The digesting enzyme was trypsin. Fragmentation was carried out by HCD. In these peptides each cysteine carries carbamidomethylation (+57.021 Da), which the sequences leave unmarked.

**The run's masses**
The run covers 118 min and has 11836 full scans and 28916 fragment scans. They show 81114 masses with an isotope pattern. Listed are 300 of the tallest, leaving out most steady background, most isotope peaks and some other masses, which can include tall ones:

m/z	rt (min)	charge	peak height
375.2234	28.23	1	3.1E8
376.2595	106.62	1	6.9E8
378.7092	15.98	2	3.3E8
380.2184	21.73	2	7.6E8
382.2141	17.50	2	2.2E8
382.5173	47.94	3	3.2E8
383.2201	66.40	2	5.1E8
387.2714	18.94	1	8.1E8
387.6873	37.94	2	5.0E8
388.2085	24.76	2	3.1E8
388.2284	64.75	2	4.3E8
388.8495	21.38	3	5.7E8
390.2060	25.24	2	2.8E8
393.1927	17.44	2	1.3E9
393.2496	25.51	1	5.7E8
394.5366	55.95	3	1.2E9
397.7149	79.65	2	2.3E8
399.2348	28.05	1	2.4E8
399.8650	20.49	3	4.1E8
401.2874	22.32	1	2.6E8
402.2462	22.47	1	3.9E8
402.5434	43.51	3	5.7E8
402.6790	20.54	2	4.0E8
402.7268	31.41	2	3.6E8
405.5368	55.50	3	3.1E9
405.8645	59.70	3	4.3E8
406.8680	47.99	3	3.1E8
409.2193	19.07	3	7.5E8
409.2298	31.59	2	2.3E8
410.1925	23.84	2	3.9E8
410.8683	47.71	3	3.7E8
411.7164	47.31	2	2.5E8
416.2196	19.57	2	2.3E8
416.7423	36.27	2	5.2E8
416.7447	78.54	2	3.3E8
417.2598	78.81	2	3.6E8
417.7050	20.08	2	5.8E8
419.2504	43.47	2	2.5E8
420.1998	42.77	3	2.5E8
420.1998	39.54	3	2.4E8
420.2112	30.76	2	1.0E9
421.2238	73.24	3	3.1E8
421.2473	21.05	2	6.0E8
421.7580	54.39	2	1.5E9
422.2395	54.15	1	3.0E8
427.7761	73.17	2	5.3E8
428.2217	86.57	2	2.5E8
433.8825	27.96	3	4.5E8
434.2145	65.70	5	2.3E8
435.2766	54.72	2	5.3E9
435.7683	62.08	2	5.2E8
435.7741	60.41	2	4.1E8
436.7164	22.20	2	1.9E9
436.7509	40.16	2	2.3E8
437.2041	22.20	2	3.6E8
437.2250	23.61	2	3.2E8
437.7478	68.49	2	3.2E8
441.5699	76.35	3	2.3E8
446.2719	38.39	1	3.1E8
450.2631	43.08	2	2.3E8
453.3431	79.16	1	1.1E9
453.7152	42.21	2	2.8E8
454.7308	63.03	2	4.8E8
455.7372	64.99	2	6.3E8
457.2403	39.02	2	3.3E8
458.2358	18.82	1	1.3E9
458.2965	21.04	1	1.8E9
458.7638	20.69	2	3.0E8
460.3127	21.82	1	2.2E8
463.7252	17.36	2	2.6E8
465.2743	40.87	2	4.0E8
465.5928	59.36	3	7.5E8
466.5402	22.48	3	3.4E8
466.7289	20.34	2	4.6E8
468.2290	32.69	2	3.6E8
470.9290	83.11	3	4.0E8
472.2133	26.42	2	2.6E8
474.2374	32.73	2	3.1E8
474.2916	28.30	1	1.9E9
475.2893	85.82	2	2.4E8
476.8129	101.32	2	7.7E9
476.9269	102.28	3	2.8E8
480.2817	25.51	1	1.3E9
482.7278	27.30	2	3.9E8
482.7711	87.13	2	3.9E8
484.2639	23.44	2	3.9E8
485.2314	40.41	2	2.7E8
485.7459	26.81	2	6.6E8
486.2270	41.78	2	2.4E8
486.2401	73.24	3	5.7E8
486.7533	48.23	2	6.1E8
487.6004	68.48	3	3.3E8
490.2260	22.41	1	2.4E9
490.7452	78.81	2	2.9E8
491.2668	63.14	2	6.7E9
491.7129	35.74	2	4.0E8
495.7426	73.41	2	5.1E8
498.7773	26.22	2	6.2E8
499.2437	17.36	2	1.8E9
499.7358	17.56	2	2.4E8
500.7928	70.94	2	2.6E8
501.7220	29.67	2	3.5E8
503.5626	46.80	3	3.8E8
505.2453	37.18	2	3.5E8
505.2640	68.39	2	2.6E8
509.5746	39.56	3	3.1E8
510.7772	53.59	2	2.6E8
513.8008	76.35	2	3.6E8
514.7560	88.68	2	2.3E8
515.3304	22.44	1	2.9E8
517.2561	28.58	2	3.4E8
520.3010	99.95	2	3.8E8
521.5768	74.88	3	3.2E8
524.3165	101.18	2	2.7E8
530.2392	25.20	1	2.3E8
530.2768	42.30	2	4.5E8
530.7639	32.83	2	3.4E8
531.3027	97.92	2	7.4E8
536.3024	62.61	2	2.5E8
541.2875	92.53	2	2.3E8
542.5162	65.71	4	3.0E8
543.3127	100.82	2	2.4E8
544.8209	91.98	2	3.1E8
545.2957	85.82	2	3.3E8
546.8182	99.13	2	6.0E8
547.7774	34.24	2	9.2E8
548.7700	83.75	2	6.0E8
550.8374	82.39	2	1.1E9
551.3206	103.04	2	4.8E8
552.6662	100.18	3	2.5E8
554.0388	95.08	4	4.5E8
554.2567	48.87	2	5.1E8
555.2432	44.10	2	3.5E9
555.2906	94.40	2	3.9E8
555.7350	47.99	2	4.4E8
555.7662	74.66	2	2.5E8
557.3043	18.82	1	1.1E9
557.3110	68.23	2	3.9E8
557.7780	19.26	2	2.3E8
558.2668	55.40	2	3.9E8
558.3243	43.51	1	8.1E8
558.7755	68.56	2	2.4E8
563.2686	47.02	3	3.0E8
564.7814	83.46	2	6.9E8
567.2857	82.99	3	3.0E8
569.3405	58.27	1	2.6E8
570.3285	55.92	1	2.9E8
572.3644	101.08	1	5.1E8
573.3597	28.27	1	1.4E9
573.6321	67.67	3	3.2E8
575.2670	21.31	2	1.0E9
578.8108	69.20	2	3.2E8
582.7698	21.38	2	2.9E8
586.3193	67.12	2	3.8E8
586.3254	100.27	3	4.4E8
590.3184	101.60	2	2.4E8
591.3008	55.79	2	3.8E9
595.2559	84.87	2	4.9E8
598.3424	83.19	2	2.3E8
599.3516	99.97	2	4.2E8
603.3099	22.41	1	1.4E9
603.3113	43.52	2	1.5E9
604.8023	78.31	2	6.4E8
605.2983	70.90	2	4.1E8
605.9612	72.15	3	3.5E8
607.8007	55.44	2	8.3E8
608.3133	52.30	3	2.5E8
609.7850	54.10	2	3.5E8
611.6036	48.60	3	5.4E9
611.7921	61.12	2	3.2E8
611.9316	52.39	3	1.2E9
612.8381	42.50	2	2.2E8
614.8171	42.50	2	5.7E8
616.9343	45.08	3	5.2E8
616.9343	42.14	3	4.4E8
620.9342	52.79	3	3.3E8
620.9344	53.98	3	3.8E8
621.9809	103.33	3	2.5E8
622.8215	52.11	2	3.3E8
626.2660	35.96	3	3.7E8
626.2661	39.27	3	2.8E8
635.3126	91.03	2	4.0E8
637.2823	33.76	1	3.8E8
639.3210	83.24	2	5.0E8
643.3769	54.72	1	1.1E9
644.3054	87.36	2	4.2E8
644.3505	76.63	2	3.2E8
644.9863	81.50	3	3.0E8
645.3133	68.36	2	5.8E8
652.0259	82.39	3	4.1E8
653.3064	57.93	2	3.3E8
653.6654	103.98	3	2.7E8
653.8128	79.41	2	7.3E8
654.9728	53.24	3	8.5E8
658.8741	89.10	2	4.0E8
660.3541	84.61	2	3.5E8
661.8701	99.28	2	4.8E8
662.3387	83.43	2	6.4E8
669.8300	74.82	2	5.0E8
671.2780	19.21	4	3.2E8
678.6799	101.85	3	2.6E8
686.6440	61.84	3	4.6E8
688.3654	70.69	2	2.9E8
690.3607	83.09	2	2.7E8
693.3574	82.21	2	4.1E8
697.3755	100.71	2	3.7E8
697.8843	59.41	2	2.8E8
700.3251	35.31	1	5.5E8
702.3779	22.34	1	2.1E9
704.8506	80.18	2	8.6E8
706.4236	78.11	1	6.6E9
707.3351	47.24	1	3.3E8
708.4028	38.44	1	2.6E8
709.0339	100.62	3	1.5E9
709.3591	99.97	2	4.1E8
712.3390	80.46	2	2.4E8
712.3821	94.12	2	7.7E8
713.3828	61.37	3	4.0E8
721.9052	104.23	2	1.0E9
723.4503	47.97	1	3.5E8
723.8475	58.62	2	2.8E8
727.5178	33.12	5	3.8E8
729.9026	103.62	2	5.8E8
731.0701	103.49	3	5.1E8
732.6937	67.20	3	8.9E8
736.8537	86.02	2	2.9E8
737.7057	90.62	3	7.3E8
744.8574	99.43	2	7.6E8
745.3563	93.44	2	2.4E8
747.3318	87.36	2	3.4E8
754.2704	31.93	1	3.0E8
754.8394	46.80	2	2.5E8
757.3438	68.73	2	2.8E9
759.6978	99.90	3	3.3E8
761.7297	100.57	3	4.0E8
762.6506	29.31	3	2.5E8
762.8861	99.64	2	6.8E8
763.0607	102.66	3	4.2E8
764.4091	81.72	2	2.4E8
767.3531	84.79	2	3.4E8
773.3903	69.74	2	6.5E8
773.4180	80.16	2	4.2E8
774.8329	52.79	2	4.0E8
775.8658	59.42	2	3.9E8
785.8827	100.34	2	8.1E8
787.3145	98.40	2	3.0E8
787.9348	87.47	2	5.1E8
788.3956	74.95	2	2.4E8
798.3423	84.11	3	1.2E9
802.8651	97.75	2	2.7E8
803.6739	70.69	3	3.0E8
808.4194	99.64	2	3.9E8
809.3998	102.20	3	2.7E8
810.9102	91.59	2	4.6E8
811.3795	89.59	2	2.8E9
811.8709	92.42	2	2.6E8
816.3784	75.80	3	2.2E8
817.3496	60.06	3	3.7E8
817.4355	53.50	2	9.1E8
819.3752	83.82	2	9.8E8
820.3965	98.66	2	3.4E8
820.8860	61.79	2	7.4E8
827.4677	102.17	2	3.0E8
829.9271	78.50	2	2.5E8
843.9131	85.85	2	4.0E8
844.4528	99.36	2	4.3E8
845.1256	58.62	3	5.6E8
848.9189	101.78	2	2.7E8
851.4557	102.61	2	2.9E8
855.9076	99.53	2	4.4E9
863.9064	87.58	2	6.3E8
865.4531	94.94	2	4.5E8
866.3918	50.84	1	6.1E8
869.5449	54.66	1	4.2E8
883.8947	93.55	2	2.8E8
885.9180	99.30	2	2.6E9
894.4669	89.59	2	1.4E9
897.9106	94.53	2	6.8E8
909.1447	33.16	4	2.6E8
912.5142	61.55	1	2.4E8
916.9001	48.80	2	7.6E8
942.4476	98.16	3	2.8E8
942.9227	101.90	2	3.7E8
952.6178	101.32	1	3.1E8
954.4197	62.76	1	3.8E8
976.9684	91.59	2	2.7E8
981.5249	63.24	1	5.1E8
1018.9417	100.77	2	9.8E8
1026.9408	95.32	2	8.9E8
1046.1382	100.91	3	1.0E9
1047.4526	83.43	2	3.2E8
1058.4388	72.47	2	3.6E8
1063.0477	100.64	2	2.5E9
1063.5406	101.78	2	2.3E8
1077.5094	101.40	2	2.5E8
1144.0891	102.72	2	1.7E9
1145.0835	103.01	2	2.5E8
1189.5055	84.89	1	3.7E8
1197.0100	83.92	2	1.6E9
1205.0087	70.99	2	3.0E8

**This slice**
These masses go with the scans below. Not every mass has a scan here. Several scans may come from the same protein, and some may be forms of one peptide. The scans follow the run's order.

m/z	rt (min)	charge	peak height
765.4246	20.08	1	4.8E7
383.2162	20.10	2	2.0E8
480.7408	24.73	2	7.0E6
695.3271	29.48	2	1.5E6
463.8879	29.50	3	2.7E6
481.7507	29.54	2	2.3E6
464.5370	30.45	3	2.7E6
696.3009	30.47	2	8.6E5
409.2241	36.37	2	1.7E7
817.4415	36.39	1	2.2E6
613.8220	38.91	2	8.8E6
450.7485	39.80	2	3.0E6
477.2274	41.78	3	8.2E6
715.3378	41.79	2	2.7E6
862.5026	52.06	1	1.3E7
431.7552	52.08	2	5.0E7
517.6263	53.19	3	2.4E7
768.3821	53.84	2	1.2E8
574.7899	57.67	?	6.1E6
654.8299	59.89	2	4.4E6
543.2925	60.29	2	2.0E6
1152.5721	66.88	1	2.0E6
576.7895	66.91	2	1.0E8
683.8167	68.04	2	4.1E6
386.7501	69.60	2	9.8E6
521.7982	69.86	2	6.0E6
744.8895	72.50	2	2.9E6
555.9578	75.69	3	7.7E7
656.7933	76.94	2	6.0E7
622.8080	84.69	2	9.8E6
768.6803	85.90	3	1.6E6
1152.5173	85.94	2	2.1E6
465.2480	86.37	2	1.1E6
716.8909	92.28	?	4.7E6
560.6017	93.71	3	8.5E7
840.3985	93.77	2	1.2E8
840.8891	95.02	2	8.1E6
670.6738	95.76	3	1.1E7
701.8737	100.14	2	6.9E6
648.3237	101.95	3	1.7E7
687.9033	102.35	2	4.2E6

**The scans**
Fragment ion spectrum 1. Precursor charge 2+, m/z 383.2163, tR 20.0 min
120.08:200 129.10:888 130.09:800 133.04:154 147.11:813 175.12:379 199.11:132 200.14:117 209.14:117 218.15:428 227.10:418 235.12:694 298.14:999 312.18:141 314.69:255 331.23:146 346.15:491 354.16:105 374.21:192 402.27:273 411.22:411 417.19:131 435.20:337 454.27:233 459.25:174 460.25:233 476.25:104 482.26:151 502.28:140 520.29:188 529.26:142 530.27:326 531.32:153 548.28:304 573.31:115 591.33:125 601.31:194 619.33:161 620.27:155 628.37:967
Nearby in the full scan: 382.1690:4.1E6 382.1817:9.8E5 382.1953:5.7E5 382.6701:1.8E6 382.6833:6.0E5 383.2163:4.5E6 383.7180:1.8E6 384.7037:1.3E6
Peptide call: HPEALAK (near certain)
Marked peaks: 129.10 is y1-H2O, 130.09 is y1-NH3, 147.11 is y1, 199.11 is internal-PE-CO, 200.14 is y2-H2O, 218.15 is y2, 227.10 is internal-PE, 235.12 is b2, 298.14 is internal-PEA, 314.69 is y6++, 331.23 is y3, 346.15 is b3-H2O, 374.21 is p-H2O++, 402.27 is y4, 411.22 is internal-PEAL, 417.19 is b4-H2O, 435.20 is b4, 482.26 is internal-PEALA, 520.29 is a5, 530.27 is b5-H2O, 548.28 is b5, 601.31 is b6-H2O, 628.37 is y6

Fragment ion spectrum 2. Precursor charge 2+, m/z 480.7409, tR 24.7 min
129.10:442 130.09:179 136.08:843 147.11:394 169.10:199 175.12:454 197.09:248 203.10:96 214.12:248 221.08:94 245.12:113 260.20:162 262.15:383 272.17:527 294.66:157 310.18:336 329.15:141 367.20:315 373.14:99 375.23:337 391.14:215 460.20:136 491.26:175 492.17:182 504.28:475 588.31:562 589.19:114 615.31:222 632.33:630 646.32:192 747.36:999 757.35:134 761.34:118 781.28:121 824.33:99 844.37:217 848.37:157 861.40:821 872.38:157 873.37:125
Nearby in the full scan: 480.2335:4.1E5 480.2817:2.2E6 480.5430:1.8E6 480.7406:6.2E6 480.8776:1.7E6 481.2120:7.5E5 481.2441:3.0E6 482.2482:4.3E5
Peptide call: VNDQEISR (near certain)
Marked peaks: 175.12 is y1, 197.09 is b2-NH3, 214.12 is b2, 245.12 is y2-NH3, 262.15 is y2, 329.15 is b3, 373.14 is internal-DQE, 375.23 is y3, 504.28 is y4, 615.31 is y5-NH3, 632.33 is y5, 747.36 is y6, 844.37 is y7-NH3, 861.40 is y7

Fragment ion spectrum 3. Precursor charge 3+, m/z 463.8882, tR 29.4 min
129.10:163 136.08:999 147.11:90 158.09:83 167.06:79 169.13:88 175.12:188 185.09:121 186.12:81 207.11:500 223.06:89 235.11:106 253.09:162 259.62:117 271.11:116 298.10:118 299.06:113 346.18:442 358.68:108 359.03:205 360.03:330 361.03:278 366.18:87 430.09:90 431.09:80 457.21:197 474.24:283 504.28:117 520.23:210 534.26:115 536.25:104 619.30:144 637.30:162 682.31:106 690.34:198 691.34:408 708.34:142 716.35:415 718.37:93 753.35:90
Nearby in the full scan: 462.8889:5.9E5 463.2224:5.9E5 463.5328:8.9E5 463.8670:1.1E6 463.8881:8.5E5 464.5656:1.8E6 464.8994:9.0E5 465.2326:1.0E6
Peptide call: HDLSTQAYQGGGR (near certain)
Marked peaks: 136.08 is Imm-Y, 158.09 is y1-NH3, 175.12 is y1, 253.09 is b2, 346.18 is y4, 366.18 is b3, 457.21 is y5-NH3, 474.24 is y5, 536.25 is b5-H2O, 637.30 is y6, 682.31 is b6, 708.34 is y7, 753.35 is b7

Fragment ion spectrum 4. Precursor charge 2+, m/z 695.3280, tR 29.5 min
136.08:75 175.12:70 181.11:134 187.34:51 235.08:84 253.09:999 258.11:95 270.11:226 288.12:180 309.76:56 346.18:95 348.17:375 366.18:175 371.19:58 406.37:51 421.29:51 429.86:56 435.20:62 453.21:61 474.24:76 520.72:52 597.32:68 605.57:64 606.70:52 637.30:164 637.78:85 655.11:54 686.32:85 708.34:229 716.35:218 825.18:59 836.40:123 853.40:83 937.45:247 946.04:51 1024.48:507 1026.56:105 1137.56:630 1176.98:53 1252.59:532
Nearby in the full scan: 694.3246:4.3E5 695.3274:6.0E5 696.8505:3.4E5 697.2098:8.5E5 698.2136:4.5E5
Same neutral mass as scan 3, at another charge and at about the same time. Shared peaks include that scan's b2, b3, y1, y4, y5, y6 and y7.
Peptide call: HDLSTQAYQGGGR (near certain)
Marked peaks: 136.08 is Imm-Y, 175.12 is y1, 235.08 is b2-H2O, 253.09 is b2, 346.18 is y4, 348.17 is b3-H2O, 366.18 is b3, 435.20 is b4-H2O, 453.21 is b4, 474.24 is y5, 637.30 is y6, 686.32 is p-H2O++, 708.34 is y7, 836.40 is y8, 937.45 is y9, 1024.48 is y10, 1137.56 is y11, 1252.59 is y12

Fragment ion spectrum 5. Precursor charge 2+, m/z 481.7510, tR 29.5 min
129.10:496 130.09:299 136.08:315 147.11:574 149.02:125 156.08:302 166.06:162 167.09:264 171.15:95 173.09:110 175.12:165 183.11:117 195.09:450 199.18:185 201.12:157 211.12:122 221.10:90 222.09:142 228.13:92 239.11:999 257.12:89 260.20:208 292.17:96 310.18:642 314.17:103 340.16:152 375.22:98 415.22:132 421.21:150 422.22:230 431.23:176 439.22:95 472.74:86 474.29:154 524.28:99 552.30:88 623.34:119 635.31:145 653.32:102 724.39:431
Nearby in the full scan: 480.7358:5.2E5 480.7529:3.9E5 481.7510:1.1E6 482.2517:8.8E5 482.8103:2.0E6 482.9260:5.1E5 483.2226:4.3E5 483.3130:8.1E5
Peptide call: THTALEYK (near certain)
Marked peaks: 129.10 is y1-H2O, 130.09 is y1-NH3, 136.08 is Imm-Y, 147.11 is y1, 173.09 is internal-TA, 211.12 is a2, 221.10 is b2-H2O, 239.11 is b2, 292.17 is y2-H2O, 310.18 is y2, 314.17 is internal-ALE, 340.16 is b3, 415.22 is internal-TALE, 421.21 is y3-H2O, 422.22 is y7-H2O++, 431.23 is y7++, 439.22 is y3, 472.74 is p-H2O++, 524.28 is b5, 623.34 is y5, 635.31 is b6-H2O, 653.32 is b6, 724.39 is y6

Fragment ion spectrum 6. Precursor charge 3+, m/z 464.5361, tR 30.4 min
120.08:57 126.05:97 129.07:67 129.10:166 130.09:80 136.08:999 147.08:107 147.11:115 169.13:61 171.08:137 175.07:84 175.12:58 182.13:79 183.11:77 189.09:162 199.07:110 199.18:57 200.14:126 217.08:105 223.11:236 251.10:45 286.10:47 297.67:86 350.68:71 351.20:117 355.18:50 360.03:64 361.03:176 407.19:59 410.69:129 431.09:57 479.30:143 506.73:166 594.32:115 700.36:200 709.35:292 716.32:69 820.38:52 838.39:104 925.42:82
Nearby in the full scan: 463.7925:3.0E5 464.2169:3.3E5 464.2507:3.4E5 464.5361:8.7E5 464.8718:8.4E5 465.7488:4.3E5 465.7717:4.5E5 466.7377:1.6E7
Peptide call: ESYSSEN[+0.9840]DKGFK (near certain)
Marked peaks: 120.08 is Imm-F, 129.10 is y1-H2O, 130.09 is y1-NH3, 136.08 is Imm-Y, 147.08 is internal-SS-CO, 147.11 is y1, 175.07 is internal-SS, 189.09 is a2, 199.07 is b2-H2O, 217.08 is b2, 223.11 is internal-SY-CO, 251.10 is internal-SY, 297.67 is y5++, 351.20 is y3, 355.18 is y6++, 410.69 is y7-H2O++, 479.30 is y4, 506.73 is y9++, 594.32 is y5, 709.35 is y6, 820.38 is y7-H2O, 838.39 is y7

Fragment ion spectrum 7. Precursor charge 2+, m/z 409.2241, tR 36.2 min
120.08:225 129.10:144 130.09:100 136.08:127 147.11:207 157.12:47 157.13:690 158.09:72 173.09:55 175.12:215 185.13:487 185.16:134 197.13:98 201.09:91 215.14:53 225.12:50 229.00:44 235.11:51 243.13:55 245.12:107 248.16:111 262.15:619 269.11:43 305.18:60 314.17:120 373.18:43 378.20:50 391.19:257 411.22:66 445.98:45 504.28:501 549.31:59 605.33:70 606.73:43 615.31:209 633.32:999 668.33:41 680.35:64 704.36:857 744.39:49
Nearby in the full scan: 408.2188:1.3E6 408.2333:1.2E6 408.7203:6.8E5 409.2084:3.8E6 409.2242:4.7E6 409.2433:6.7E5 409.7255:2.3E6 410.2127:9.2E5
Peptide call: LAELESR (very likely) / IAELESR (long shot)
Marked peaks (top candidate): 157.13 is a2, 158.09 is y1-NH3, 173.09 is internal-AE-CO, 175.12 is y1, 185.13 is b2, 201.09 is internal-AE, 215.14 is internal-EL-CO, 225.12 is internal-EL-H2O, 243.13 is internal-EL, 245.12 is y2-NH3, 262.15 is y2, 314.17 is b3, 373.18 is y3-H2O, 391.19 is y3, 504.28 is y4, 615.31 is y5-H2O, 633.32 is y5, 704.36 is y6

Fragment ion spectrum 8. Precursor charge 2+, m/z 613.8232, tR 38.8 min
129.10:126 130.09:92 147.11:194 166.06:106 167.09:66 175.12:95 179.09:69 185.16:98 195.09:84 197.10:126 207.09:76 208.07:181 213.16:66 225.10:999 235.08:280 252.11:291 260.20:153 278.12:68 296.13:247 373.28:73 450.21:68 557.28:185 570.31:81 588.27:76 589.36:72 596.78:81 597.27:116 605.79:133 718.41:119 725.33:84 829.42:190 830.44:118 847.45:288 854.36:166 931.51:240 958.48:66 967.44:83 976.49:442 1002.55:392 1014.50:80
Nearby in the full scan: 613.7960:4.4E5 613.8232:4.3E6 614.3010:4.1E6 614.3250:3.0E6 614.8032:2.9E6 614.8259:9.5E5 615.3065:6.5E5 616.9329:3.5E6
Peptide call: no peptide assigned

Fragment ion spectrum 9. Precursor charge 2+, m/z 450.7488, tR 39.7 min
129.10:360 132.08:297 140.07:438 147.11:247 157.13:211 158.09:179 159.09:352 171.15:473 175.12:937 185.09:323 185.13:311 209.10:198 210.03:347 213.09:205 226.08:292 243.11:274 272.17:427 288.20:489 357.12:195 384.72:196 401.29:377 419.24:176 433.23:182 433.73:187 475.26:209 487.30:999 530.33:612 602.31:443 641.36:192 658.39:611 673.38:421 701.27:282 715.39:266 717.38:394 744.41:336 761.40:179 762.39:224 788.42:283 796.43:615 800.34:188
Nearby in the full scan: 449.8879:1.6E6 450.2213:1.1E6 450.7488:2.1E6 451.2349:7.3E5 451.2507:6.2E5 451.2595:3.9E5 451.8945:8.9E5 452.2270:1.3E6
Peptide call: NQQELLR (near certain)
Marked peaks: 158.09 is y1-NH3, 175.12 is y1, 226.08 is b2-NH3, 243.11 is b2, 288.20 is y2, 384.72 is y6-H2O++, 401.29 is y3, 530.33 is y4, 641.36 is y5-NH3, 658.39 is y5

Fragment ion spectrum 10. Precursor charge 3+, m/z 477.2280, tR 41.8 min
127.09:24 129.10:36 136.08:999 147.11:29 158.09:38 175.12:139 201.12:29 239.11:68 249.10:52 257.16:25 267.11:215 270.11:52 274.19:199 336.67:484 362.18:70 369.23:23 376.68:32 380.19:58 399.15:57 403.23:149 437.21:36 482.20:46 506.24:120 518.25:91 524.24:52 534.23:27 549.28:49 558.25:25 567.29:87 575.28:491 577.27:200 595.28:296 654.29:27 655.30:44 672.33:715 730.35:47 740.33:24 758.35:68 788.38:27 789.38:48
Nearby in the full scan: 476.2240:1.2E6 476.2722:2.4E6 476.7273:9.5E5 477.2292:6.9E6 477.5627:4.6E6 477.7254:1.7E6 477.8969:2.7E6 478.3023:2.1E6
Peptide call: HEIGSAYPGDEVR (near certain)
Marked peaks: 136.08 is Imm-Y, 158.09 is y1-NH3, 175.12 is y1, 239.11 is a2, 249.10 is b2-H2O, 257.16 is y2-NH3, 267.11 is b2, 270.11 is internal-PGD, 274.19 is y2, 336.67 is y6++, 362.18 is b3-H2O, 380.19 is b3, 399.15 is internal-PGDE, 403.23 is y3, 437.21 is b4, 506.24 is b5-H2O, 518.25 is y4, 524.24 is b5, 558.25 is y5-NH3, 567.29 is a6, 575.28 is y5, 577.27 is b6-H2O, 595.28 is b6, 655.30 is y6-NH3, 672.33 is y6, 730.35 is a7, 740.33 is b7-H2O, 758.35 is b7

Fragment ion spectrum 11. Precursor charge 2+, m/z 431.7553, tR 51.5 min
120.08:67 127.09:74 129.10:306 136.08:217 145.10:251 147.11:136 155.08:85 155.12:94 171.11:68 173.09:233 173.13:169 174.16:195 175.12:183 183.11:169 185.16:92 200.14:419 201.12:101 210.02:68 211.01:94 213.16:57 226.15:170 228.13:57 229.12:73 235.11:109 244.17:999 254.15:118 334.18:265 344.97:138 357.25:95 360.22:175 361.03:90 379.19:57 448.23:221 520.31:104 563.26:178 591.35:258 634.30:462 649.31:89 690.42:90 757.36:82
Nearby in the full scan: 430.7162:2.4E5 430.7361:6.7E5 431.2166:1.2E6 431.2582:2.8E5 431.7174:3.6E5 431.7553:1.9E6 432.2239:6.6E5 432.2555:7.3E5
Peptide call: ATVAYIPK (near certain)
Marked peaks: 129.10 is y1-H2O, 136.08 is Imm-Y, 145.10 is a2, 147.11 is y1, 155.08 is b2-H2O, 173.09 is b2, 226.15 is y2-H2O, 244.17 is y2, 254.15 is b3-H2O, 334.18 is internal-VAY, 357.25 is y3, 520.31 is y4, 591.35 is y5, 690.42 is y6

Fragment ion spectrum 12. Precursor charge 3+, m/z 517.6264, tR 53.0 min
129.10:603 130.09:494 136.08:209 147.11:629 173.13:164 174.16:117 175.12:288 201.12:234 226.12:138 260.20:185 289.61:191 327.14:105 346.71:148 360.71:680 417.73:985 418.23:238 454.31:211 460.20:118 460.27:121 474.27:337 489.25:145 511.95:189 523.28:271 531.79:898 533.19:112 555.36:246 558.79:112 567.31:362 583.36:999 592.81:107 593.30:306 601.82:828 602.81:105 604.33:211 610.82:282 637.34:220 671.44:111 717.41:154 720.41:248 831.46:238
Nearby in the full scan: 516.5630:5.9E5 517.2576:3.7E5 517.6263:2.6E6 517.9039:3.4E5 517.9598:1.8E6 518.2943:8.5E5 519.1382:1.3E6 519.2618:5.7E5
Peptide call: R[+14.0157]LLGEHNLDASAIK (likely) / RLLGE[+14.0157]HNLDASAIK (long shot)
Marked peaks (top candidate): 129.10 is y1-H2O, 130.09 is y1-NH3, 147.11 is y1, 201.12 is y4-NH3++, 260.20 is y2, 360.71 is b6++, 417.73 is b7++, 454.31 is b4, 474.27 is b8++, 511.95 is p-NH3+++, 523.28 is b9-NH3++, 531.79 is b9++, 555.36 is a5, 558.79 is b10-NH3++, 567.31 is b10++, 583.36 is b5, 601.82 is b11-H2O++, 604.33 is y6, 610.82 is b11++, 637.34 is b12-H2O++, 717.41 is y7, 720.41 is b6, 831.46 is y8

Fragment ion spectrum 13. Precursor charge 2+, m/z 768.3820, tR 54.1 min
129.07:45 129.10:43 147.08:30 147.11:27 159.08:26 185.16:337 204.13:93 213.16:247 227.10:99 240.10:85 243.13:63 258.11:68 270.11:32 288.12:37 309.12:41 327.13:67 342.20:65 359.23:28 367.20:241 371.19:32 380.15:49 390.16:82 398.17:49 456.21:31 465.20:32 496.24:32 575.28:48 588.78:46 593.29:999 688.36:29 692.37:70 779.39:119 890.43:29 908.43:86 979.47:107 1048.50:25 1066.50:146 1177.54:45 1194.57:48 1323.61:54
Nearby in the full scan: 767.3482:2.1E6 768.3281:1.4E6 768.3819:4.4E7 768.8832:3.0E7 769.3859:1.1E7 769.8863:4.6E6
Peptide call: no confident match

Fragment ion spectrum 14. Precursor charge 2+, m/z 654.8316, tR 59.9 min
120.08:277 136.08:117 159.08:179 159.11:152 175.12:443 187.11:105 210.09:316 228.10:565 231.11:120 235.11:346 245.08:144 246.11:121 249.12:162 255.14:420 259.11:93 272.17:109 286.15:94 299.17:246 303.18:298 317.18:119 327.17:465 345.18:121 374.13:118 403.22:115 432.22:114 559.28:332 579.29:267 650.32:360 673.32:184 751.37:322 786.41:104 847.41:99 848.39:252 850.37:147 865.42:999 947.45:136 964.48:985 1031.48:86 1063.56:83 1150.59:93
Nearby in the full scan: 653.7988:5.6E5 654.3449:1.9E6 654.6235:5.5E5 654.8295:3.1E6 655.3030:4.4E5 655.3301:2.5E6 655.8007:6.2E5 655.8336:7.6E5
Peptide call: ASSVVNTAFEQR (near certain)
Marked peaks: 120.08 is Imm-F, 159.08 is b2, 159.11 is internal-SV-CO, 175.12 is y1, 187.11 is internal-SV, 228.10 is b3-H2O, 246.11 is b3, 286.15 is y2-NH3, 303.18 is y2, 317.18 is a4, 327.17 is b4-H2O, 345.18 is b4, 432.22 is y3, 579.29 is y4, 650.32 is y5, 751.37 is y6, 847.41 is y7-H2O, 848.39 is y7-NH3, 865.42 is y7, 947.45 is y8-NH3, 964.48 is y8, 1063.56 is y9, 1150.59 is y10

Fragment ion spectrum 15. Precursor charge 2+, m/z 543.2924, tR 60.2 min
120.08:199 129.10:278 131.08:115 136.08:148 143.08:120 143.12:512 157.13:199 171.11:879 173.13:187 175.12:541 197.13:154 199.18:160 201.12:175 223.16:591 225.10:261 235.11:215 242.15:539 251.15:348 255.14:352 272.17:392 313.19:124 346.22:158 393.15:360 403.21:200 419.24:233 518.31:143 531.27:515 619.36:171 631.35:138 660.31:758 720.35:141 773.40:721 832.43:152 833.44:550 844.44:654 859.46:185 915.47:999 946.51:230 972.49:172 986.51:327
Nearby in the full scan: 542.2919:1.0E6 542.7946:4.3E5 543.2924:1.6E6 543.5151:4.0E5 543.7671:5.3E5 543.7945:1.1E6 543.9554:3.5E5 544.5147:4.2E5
Peptide call: VAAALEQMPR (near certain)
Marked peaks: 143.08 is internal-AA, 143.12 is a2, 171.11 is b2, 175.12 is y1, 242.15 is b3, 255.14 is y2-NH3, 272.17 is y2, 313.19 is b4, 403.21 is y3, 531.27 is y4, 660.31 is y5, 773.40 is y6, 844.44 is y7, 915.47 is y8, 986.51 is y9

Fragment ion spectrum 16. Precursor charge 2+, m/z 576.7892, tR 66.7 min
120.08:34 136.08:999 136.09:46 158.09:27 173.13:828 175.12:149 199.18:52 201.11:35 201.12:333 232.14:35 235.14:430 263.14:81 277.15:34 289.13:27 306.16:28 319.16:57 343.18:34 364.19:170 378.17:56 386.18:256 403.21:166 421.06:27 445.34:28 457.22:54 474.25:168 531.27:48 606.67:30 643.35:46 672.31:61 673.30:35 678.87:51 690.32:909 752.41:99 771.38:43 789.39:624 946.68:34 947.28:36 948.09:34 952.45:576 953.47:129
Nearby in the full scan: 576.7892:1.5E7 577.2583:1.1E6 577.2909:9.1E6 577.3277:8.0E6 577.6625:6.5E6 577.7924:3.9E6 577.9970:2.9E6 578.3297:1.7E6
Peptide call: SLYVDTAPMR (near certain)
Marked peaks: 136.08 is Imm-Y, 158.09 is y1-NH3, 173.13 is a2, 175.12 is y1, 201.12 is b2, 235.14 is internal-YV-CO, 263.14 is internal-YV, 277.15 is internal-LY, 289.13 is y2-NH3, 306.16 is y2, 364.19 is b3, 378.17 is internal-YVD, 386.18 is y3-NH3, 403.21 is y3, 457.22 is y4-NH3, 474.25 is y4, 672.31 is y6-H2O, 690.32 is y6, 771.38 is y7-H2O, 789.39 is y7, 952.45 is y8

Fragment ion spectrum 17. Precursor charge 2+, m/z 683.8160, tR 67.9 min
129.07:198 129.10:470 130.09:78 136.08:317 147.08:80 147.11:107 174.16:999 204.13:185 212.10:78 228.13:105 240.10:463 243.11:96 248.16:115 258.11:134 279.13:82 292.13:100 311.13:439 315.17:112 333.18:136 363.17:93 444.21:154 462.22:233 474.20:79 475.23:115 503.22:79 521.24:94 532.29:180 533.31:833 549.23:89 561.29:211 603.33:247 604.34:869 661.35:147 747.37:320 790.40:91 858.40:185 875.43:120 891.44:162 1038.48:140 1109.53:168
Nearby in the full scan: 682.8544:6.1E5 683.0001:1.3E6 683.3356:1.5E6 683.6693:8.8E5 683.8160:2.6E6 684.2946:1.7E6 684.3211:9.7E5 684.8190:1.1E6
Peptide call: EQAYQWVEEGK (near certain)
Marked peaks: 129.10 is y1-H2O, 130.09 is y1-NH3, 136.08 is Imm-Y, 147.11 is y1, 204.13 is y2, 240.10 is b2-H2O, 258.11 is b2, 292.13 is internal-YQ, 311.13 is b3-H2O, 315.17 is y3-H2O, 333.18 is y3, 363.17 is internal-QAY, 444.21 is y4-H2O, 462.22 is y4, 474.20 is b4-H2O, 561.29 is y5, 747.37 is y6, 858.40 is y7-NH3, 875.43 is y7, 1038.48 is y8, 1109.53 is y9

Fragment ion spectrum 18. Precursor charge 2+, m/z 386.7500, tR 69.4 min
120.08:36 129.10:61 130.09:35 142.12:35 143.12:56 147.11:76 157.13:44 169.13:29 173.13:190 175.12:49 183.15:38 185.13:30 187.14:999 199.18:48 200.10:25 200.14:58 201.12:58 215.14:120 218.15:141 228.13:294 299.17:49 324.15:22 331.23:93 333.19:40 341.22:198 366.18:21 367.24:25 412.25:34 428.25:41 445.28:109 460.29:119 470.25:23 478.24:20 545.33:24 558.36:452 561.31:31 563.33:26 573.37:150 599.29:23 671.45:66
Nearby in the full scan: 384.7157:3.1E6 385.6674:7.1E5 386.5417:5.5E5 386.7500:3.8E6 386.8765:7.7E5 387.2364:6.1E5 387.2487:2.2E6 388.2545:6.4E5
Peptide call: TLLNLAK (near certain)
Marked peaks: 129.10 is y1-H2O, 130.09 is y1-NH3, 147.11 is y1, 157.13 is internal-LA-CO, 185.13 is internal-LA, 187.14 is a2, 200.14 is y2-H2O, 201.12 is y2-NH3, 215.14 is b2, 218.15 is y2, 228.13 is internal-LN, 299.17 is internal-NLA, 331.23 is y3, 341.22 is internal-LLN, 412.25 is internal-LNLA, 428.25 is y4-NH3, 445.28 is y4, 558.36 is y5, 671.45 is y6

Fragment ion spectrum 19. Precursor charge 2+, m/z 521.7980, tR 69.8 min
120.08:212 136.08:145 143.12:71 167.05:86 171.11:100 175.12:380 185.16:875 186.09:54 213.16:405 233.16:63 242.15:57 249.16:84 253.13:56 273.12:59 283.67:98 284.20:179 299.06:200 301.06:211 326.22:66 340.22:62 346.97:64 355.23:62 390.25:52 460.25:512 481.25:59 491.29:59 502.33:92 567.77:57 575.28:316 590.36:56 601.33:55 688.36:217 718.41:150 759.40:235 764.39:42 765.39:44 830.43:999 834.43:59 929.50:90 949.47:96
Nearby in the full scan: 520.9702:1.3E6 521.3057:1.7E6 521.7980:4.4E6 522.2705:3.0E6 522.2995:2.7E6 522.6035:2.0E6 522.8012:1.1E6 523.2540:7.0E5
Peptide call: LVAAIDGIDR (near certain)
Marked peaks: 143.12 is internal-VA-CO, 171.11 is internal-VA, 175.12 is y1, 185.16 is a2, 213.16 is b2, 242.15 is internal-VAA, 273.12 is y2-NH3, 284.20 is b3, 355.23 is b4, 460.25 is y4, 575.28 is y5, 688.36 is y6, 759.40 is y7, 830.43 is y8, 929.50 is y9

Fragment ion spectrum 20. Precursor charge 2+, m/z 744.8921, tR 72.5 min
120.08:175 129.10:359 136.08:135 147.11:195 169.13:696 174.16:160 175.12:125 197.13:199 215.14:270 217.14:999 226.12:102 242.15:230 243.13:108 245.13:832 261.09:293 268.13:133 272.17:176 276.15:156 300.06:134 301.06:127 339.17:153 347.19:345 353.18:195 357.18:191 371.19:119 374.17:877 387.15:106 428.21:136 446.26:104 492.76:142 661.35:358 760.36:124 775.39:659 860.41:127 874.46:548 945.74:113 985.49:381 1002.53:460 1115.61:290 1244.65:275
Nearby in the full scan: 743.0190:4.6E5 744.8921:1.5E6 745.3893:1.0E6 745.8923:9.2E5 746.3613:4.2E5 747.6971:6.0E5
Peptide call: LMEIQEKARNEK (very likely)
Marked peaks: 129.10 is y1-H2O, 147.11 is y1, 215.14 is internal-EI-CO, 217.14 is a2, 242.15 is internal-IQ, 243.13 is internal-EI, 245.13 is b2, 261.09 is internal-ME, 276.15 is y2, 353.18 is internal-EIQ-H2O, 371.19 is internal-EIQ, 374.17 is b3, 428.21 is b7-NH3++, 492.76 is y8-H2O++, 874.46 is y7, 985.49 is y8-NH3, 1002.53 is y8, 1115.61 is y9, 1244.65 is y10

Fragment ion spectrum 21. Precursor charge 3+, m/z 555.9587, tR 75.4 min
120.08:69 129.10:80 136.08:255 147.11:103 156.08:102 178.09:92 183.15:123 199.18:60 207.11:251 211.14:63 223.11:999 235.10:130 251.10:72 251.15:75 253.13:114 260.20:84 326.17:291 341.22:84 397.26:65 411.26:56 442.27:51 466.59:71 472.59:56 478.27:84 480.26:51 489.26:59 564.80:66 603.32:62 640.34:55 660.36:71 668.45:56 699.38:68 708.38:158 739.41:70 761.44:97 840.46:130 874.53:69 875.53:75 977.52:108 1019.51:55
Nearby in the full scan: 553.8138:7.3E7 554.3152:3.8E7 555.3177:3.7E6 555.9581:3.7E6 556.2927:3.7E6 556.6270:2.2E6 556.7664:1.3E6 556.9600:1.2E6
Peptide call: no reliable match

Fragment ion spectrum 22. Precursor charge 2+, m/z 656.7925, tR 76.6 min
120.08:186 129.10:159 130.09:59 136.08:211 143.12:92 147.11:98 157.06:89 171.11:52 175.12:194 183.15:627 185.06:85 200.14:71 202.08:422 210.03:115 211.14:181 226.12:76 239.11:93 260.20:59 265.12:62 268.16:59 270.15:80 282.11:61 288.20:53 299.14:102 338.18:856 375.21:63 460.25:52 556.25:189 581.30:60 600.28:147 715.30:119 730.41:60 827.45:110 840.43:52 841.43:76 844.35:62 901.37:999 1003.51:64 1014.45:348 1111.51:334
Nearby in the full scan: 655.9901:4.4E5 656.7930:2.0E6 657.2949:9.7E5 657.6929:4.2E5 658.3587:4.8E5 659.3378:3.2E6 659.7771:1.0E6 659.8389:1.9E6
Peptide call: SNPLGEDFDYR (near certain)
Marked peaks: 120.08 is Imm-F, 136.08 is Imm-Y, 143.12 is internal-LG-CO, 171.11 is internal-LG, 175.12 is y1, 183.15 is internal-PL-CO, 185.06 is b2-NH3, 202.08 is b2, 211.14 is internal-PL, 268.16 is internal-PLG, 282.11 is b3-NH3, 299.14 is b3, 338.18 is y2, 556.25 is y9++, 600.28 is y4, 715.30 is y5, 844.35 is y6, 901.37 is y7, 1014.45 is y8, 1111.51 is y9

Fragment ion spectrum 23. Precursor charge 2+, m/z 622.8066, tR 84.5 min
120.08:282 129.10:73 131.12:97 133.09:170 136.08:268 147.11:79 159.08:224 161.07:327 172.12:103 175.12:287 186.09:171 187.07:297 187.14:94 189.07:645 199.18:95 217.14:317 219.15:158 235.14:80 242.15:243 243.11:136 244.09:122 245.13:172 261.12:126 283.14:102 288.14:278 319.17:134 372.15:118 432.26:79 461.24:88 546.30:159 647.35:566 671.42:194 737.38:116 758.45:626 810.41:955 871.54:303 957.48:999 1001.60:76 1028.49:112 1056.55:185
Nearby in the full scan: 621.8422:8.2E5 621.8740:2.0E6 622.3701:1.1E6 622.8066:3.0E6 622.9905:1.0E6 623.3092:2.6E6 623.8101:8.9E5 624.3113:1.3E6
Peptide call: GMVFYTNLGSR (near certain)
Marked peaks: 120.08 is Imm-F, 136.08 is Imm-Y, 161.07 is a2, 175.12 is y1, 189.07 is b2, 288.14 is b3, 319.17 is y3, 432.26 is y4, 546.30 is y5, 647.35 is y6, 810.41 is y7, 957.48 is y8, 1056.55 is y9
Apparently also in the isolation window: DAGQISGLNVLR/2 at m/z 621.84, with 187.07 is b2, 244.09 is b3, 372.15 is b4, 671.42 is y6, 758.45 is y7, 871.54 is y8

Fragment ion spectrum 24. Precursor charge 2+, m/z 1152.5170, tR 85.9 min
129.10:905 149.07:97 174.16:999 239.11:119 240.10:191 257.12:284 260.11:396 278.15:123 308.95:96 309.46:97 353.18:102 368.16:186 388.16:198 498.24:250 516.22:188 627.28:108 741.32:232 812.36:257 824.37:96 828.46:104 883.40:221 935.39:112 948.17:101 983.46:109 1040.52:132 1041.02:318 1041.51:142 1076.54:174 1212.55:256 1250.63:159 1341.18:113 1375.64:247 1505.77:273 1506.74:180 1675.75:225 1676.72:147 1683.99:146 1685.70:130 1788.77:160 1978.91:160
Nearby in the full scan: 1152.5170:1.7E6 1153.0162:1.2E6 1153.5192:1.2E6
Peptide call: MQQQLGDQYSELAANEGYMK (near certain)
Marked peaks: 129.10 is y1-H2O, 257.12 is internal-AAN, 260.11 is b2, 278.15 is y2, 388.16 is b3, 498.24 is y4, 516.22 is b4, 627.28 is y5, 741.32 is y6, 812.36 is y7, 883.40 is y8, 1212.55 is y11, 1375.64 is y12, 1675.75 is y15, 1788.77 is b16-H2O

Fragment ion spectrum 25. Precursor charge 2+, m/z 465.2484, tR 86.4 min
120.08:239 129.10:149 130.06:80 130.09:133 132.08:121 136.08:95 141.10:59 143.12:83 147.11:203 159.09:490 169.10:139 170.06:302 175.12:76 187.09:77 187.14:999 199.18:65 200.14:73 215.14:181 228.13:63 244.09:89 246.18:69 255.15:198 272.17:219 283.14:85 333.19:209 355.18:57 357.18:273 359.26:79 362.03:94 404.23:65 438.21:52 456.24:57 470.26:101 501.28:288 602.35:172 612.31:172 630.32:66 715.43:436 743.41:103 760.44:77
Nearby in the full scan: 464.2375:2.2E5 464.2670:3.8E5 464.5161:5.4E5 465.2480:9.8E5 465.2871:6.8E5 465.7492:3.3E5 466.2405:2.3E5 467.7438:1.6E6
Peptide call: WLEPAWK (near certain)
Marked peaks: 129.10 is y1-H2O, 130.09 is y1-NH3, 147.11 is y1, 159.09 is Imm-W, 272.17 is a2, 333.19 is y2, 355.18 is internal-PAW, 404.23 is y3, 456.24 is p-H2O++, 501.28 is y4, 612.31 is y5-H2O, 630.32 is y5, 743.41 is y6

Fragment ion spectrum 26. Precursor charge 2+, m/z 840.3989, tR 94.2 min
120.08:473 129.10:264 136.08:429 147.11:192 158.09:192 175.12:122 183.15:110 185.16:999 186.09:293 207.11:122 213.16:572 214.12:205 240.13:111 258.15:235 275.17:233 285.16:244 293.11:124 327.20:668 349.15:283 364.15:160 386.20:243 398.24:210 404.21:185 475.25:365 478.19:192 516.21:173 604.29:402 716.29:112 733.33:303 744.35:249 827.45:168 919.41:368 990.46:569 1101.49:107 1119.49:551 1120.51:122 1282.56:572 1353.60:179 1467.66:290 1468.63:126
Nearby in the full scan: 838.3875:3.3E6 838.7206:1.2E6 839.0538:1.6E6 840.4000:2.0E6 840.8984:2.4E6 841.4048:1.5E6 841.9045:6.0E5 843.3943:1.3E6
Peptide call: IVNAYEAWEEAEQK (near certain)
Marked peaks: 129.10 is y1-H2O, 136.08 is Imm-Y, 147.11 is y1, 158.09 is internal-NA-CO, 185.16 is a2, 186.09 is internal-NA, 213.16 is b2, 214.12 is internal-VN, 258.15 is y2-NH3, 275.17 is y2, 285.16 is internal-VNA, 293.11 is internal-YE, 327.20 is b3, 349.15 is internal-NAY, 364.15 is internal-AYE, 386.20 is y3-H2O, 398.24 is b4, 404.21 is y3, 475.25 is y4, 478.19 is internal-NAYE, 516.21 is internal-EAWE, 604.29 is y5, 733.33 is y6, 919.41 is y7, 990.46 is y8, 1101.49 is y9-H2O, 1119.49 is y9, 1282.56 is y10, 1353.60 is y11

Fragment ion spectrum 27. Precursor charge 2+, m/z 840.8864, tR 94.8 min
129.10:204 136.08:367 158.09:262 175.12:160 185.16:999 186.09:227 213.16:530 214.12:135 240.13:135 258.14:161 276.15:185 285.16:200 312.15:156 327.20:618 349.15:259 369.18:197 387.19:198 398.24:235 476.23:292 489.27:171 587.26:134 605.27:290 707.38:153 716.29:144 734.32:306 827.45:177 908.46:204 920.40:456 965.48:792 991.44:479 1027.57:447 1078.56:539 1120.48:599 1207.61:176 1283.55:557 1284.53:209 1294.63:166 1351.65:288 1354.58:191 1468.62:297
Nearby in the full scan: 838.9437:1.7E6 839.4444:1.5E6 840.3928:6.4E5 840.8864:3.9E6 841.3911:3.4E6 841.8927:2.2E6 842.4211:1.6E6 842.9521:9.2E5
Relative to scan 26, the neutral mass is about 0.97 Da heavier. The peaks in common include that scan's b2, b3 and b4. Shifted by that mass: that scan's y2 to 276.15, y4 to 476.23, y6 to 734.32, y7 to 920.40, y8 to 991.44.
Peptide call: IVNAYEAWEEAEQ[+0.9840]K (near certain)
Marked peaks: 129.10 is y1-H2O, 136.08 is Imm-Y, 158.09 is internal-NA-CO, 185.16 is a2, 186.09 is internal-NA, 213.16 is b2, 214.12 is internal-VN, 258.14 is y2-H2O, 276.15 is y2, 285.16 is internal-VNA, 327.20 is b3, 349.15 is internal-NAY, 387.19 is y3-H2O, 398.24 is b4, 476.23 is y4, 734.32 is y6, 920.40 is y7, 991.44 is y8, 1120.48 is y9, 1283.55 is y10, 1354.58 is y11, 1468.62 is y12

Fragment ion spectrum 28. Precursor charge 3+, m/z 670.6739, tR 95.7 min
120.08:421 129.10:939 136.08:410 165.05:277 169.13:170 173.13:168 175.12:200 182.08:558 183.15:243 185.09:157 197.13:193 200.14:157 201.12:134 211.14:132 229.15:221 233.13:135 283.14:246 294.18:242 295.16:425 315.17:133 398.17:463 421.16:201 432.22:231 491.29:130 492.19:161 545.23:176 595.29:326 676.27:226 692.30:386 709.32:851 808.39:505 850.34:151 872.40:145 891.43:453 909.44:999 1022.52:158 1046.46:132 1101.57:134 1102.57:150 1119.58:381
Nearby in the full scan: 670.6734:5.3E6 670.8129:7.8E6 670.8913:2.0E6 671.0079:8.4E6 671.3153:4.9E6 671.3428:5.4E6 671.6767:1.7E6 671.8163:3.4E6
Peptide call: AKPGQDFFPLTVNYQER (near certain)
Marked peaks: 120.08 is Imm-F, 136.08 is Imm-Y, 173.13 is internal-TV-CO, 175.12 is y1, 183.15 is internal-PL-CO, 200.14 is b2, 201.12 is internal-TV, 211.14 is internal-PL, 233.13 is b5-NH3++, 283.14 is internal-PGQ, 315.17 is internal-TVN, 398.17 is internal-PGQD, 432.22 is y3, 545.23 is internal-PGQDF, 595.29 is y4, 692.30 is y5-NH3, 709.32 is y5, 808.39 is y6, 891.43 is b8, 909.44 is y7, 1022.52 is y8, 1101.57 is b10, 1102.57 is y9-NH3, 1119.58 is y9

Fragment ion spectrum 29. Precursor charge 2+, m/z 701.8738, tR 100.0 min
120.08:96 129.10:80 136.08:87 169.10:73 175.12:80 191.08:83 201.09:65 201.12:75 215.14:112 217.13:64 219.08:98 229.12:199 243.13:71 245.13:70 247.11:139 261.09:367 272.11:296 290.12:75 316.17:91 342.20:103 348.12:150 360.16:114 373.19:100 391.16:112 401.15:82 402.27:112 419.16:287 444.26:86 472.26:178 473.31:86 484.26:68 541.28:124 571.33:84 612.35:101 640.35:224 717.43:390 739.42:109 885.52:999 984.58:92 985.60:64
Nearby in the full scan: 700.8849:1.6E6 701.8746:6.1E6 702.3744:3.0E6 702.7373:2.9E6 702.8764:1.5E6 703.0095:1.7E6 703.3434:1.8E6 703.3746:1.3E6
Peptide call: ASMEVPAPFAGVVK (very likely)
Marked peaks: 120.08 is Imm-F, 129.10 is y1-H2O, 169.10 is internal-PA, 191.08 is internal-SM-CO, 201.12 is internal-EV-CO, 217.13 is internal-PF-CO, 219.08 is internal-SM, 229.12 is internal-EV, 245.13 is internal-PF, 261.09 is internal-ME, 272.11 is b3-H2O, 290.12 is b3, 316.17 is internal-APF, 348.12 is internal-SME, 360.16 is internal-MEV, 373.19 is internal-PFAG, 391.16 is a4, 401.15 is b4-H2O, 402.27 is y4, 419.16 is b4, 472.26 is internal-PFAGV, 484.26 is internal-PAPFA, 541.28 is internal-PAPFAG, 571.33 is internal-PFAGVV, 717.43 is y7, 885.52 is y9, 984.58 is y10

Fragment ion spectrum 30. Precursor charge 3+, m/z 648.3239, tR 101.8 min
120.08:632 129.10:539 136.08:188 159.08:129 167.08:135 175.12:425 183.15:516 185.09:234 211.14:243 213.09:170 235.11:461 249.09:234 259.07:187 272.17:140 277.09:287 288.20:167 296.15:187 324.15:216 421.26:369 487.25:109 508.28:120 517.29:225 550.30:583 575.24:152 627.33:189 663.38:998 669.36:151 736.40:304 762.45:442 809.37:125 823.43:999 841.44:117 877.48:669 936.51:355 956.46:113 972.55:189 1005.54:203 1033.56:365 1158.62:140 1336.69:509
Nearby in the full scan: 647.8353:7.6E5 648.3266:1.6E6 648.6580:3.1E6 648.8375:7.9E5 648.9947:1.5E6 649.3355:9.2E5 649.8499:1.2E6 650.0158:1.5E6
Peptide call: METNKPSFQDVLEFVR at M+3 (likely) / METN[+0.9840]KPSFQDVLEFVR at M+2 (long shot)
Marked peaks (top candidate): 120.08 is Imm-F, 175.12 is y1, 421.26 is y3, 550.30 is y4, 575.24 is internal-PSFQD, 663.38 is y5, 762.45 is y6, 877.48 is y7, 1005.54 is y8, 1336.69 is y11

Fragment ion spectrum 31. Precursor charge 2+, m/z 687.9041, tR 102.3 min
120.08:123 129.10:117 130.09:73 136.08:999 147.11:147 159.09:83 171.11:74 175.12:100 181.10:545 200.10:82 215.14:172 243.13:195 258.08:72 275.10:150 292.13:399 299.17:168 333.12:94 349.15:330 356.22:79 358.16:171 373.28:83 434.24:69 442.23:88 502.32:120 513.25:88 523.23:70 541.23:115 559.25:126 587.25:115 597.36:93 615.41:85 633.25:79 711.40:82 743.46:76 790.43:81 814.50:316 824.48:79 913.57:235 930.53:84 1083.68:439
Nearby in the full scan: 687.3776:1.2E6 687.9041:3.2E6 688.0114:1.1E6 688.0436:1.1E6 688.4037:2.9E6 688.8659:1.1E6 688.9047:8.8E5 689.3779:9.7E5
Peptide call: no peptide assigned

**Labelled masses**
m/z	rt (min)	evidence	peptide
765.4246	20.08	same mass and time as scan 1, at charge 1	HPEALAK
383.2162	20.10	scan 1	HPEALAK
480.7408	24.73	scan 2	VNDQEISR
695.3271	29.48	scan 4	HDLSTQAYQGGGR
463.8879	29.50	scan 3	HDLSTQAYQGGGR
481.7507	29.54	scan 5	THTALEYK
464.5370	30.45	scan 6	ESYSSEN[+0.9840]DKGFK
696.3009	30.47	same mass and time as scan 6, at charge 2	ESYSSEN[+0.9840]DKGFK
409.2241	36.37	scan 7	LAELESR
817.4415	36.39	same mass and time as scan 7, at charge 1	LAELESR
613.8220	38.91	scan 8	unlabelled
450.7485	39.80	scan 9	NQQELLR
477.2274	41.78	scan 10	HEIGSAYPGDEVR
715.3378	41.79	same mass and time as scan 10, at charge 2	HEIGSAYPGDEVR
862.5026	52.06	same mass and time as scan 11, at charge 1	ATVAYIPK
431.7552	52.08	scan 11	ATVAYIPK
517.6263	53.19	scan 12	R[+14.0157]LLGEHNLDASAIK (uncertain)
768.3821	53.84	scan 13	unlabelled
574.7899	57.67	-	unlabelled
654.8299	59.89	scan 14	ASSVVNTAFEQR
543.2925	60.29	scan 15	VAAALEQMPR
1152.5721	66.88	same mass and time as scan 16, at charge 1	SLYVDTAPMR
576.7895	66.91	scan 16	SLYVDTAPMR
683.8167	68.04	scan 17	EQAYQWVEEGK
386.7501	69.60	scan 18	TLLNLAK
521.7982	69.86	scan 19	LVAAIDGIDR
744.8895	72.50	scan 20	LMEIQEKARNEK
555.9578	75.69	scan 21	unlabelled
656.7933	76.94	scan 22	SNPLGEDFDYR
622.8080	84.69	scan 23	GMVFYTNLGSR
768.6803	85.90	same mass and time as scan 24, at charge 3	MQQQLGDQYSELAANEGYMK
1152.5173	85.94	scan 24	MQQQLGDQYSELAANEGYMK
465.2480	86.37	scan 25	WLEPAWK
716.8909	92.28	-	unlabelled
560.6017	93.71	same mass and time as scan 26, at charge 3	IVNAYEAWEEAEQK
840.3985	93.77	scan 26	IVNAYEAWEEAEQK
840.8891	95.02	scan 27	IVNAYEAWEEAEQ[+0.9840]K
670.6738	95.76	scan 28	AKPGQDFFPLTVNYQER
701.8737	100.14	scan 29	ASMEVPAPFAGVVK
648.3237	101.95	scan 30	METNKPSFQDVLEFVR at M+3 (uncertain)
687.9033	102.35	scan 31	unlabelled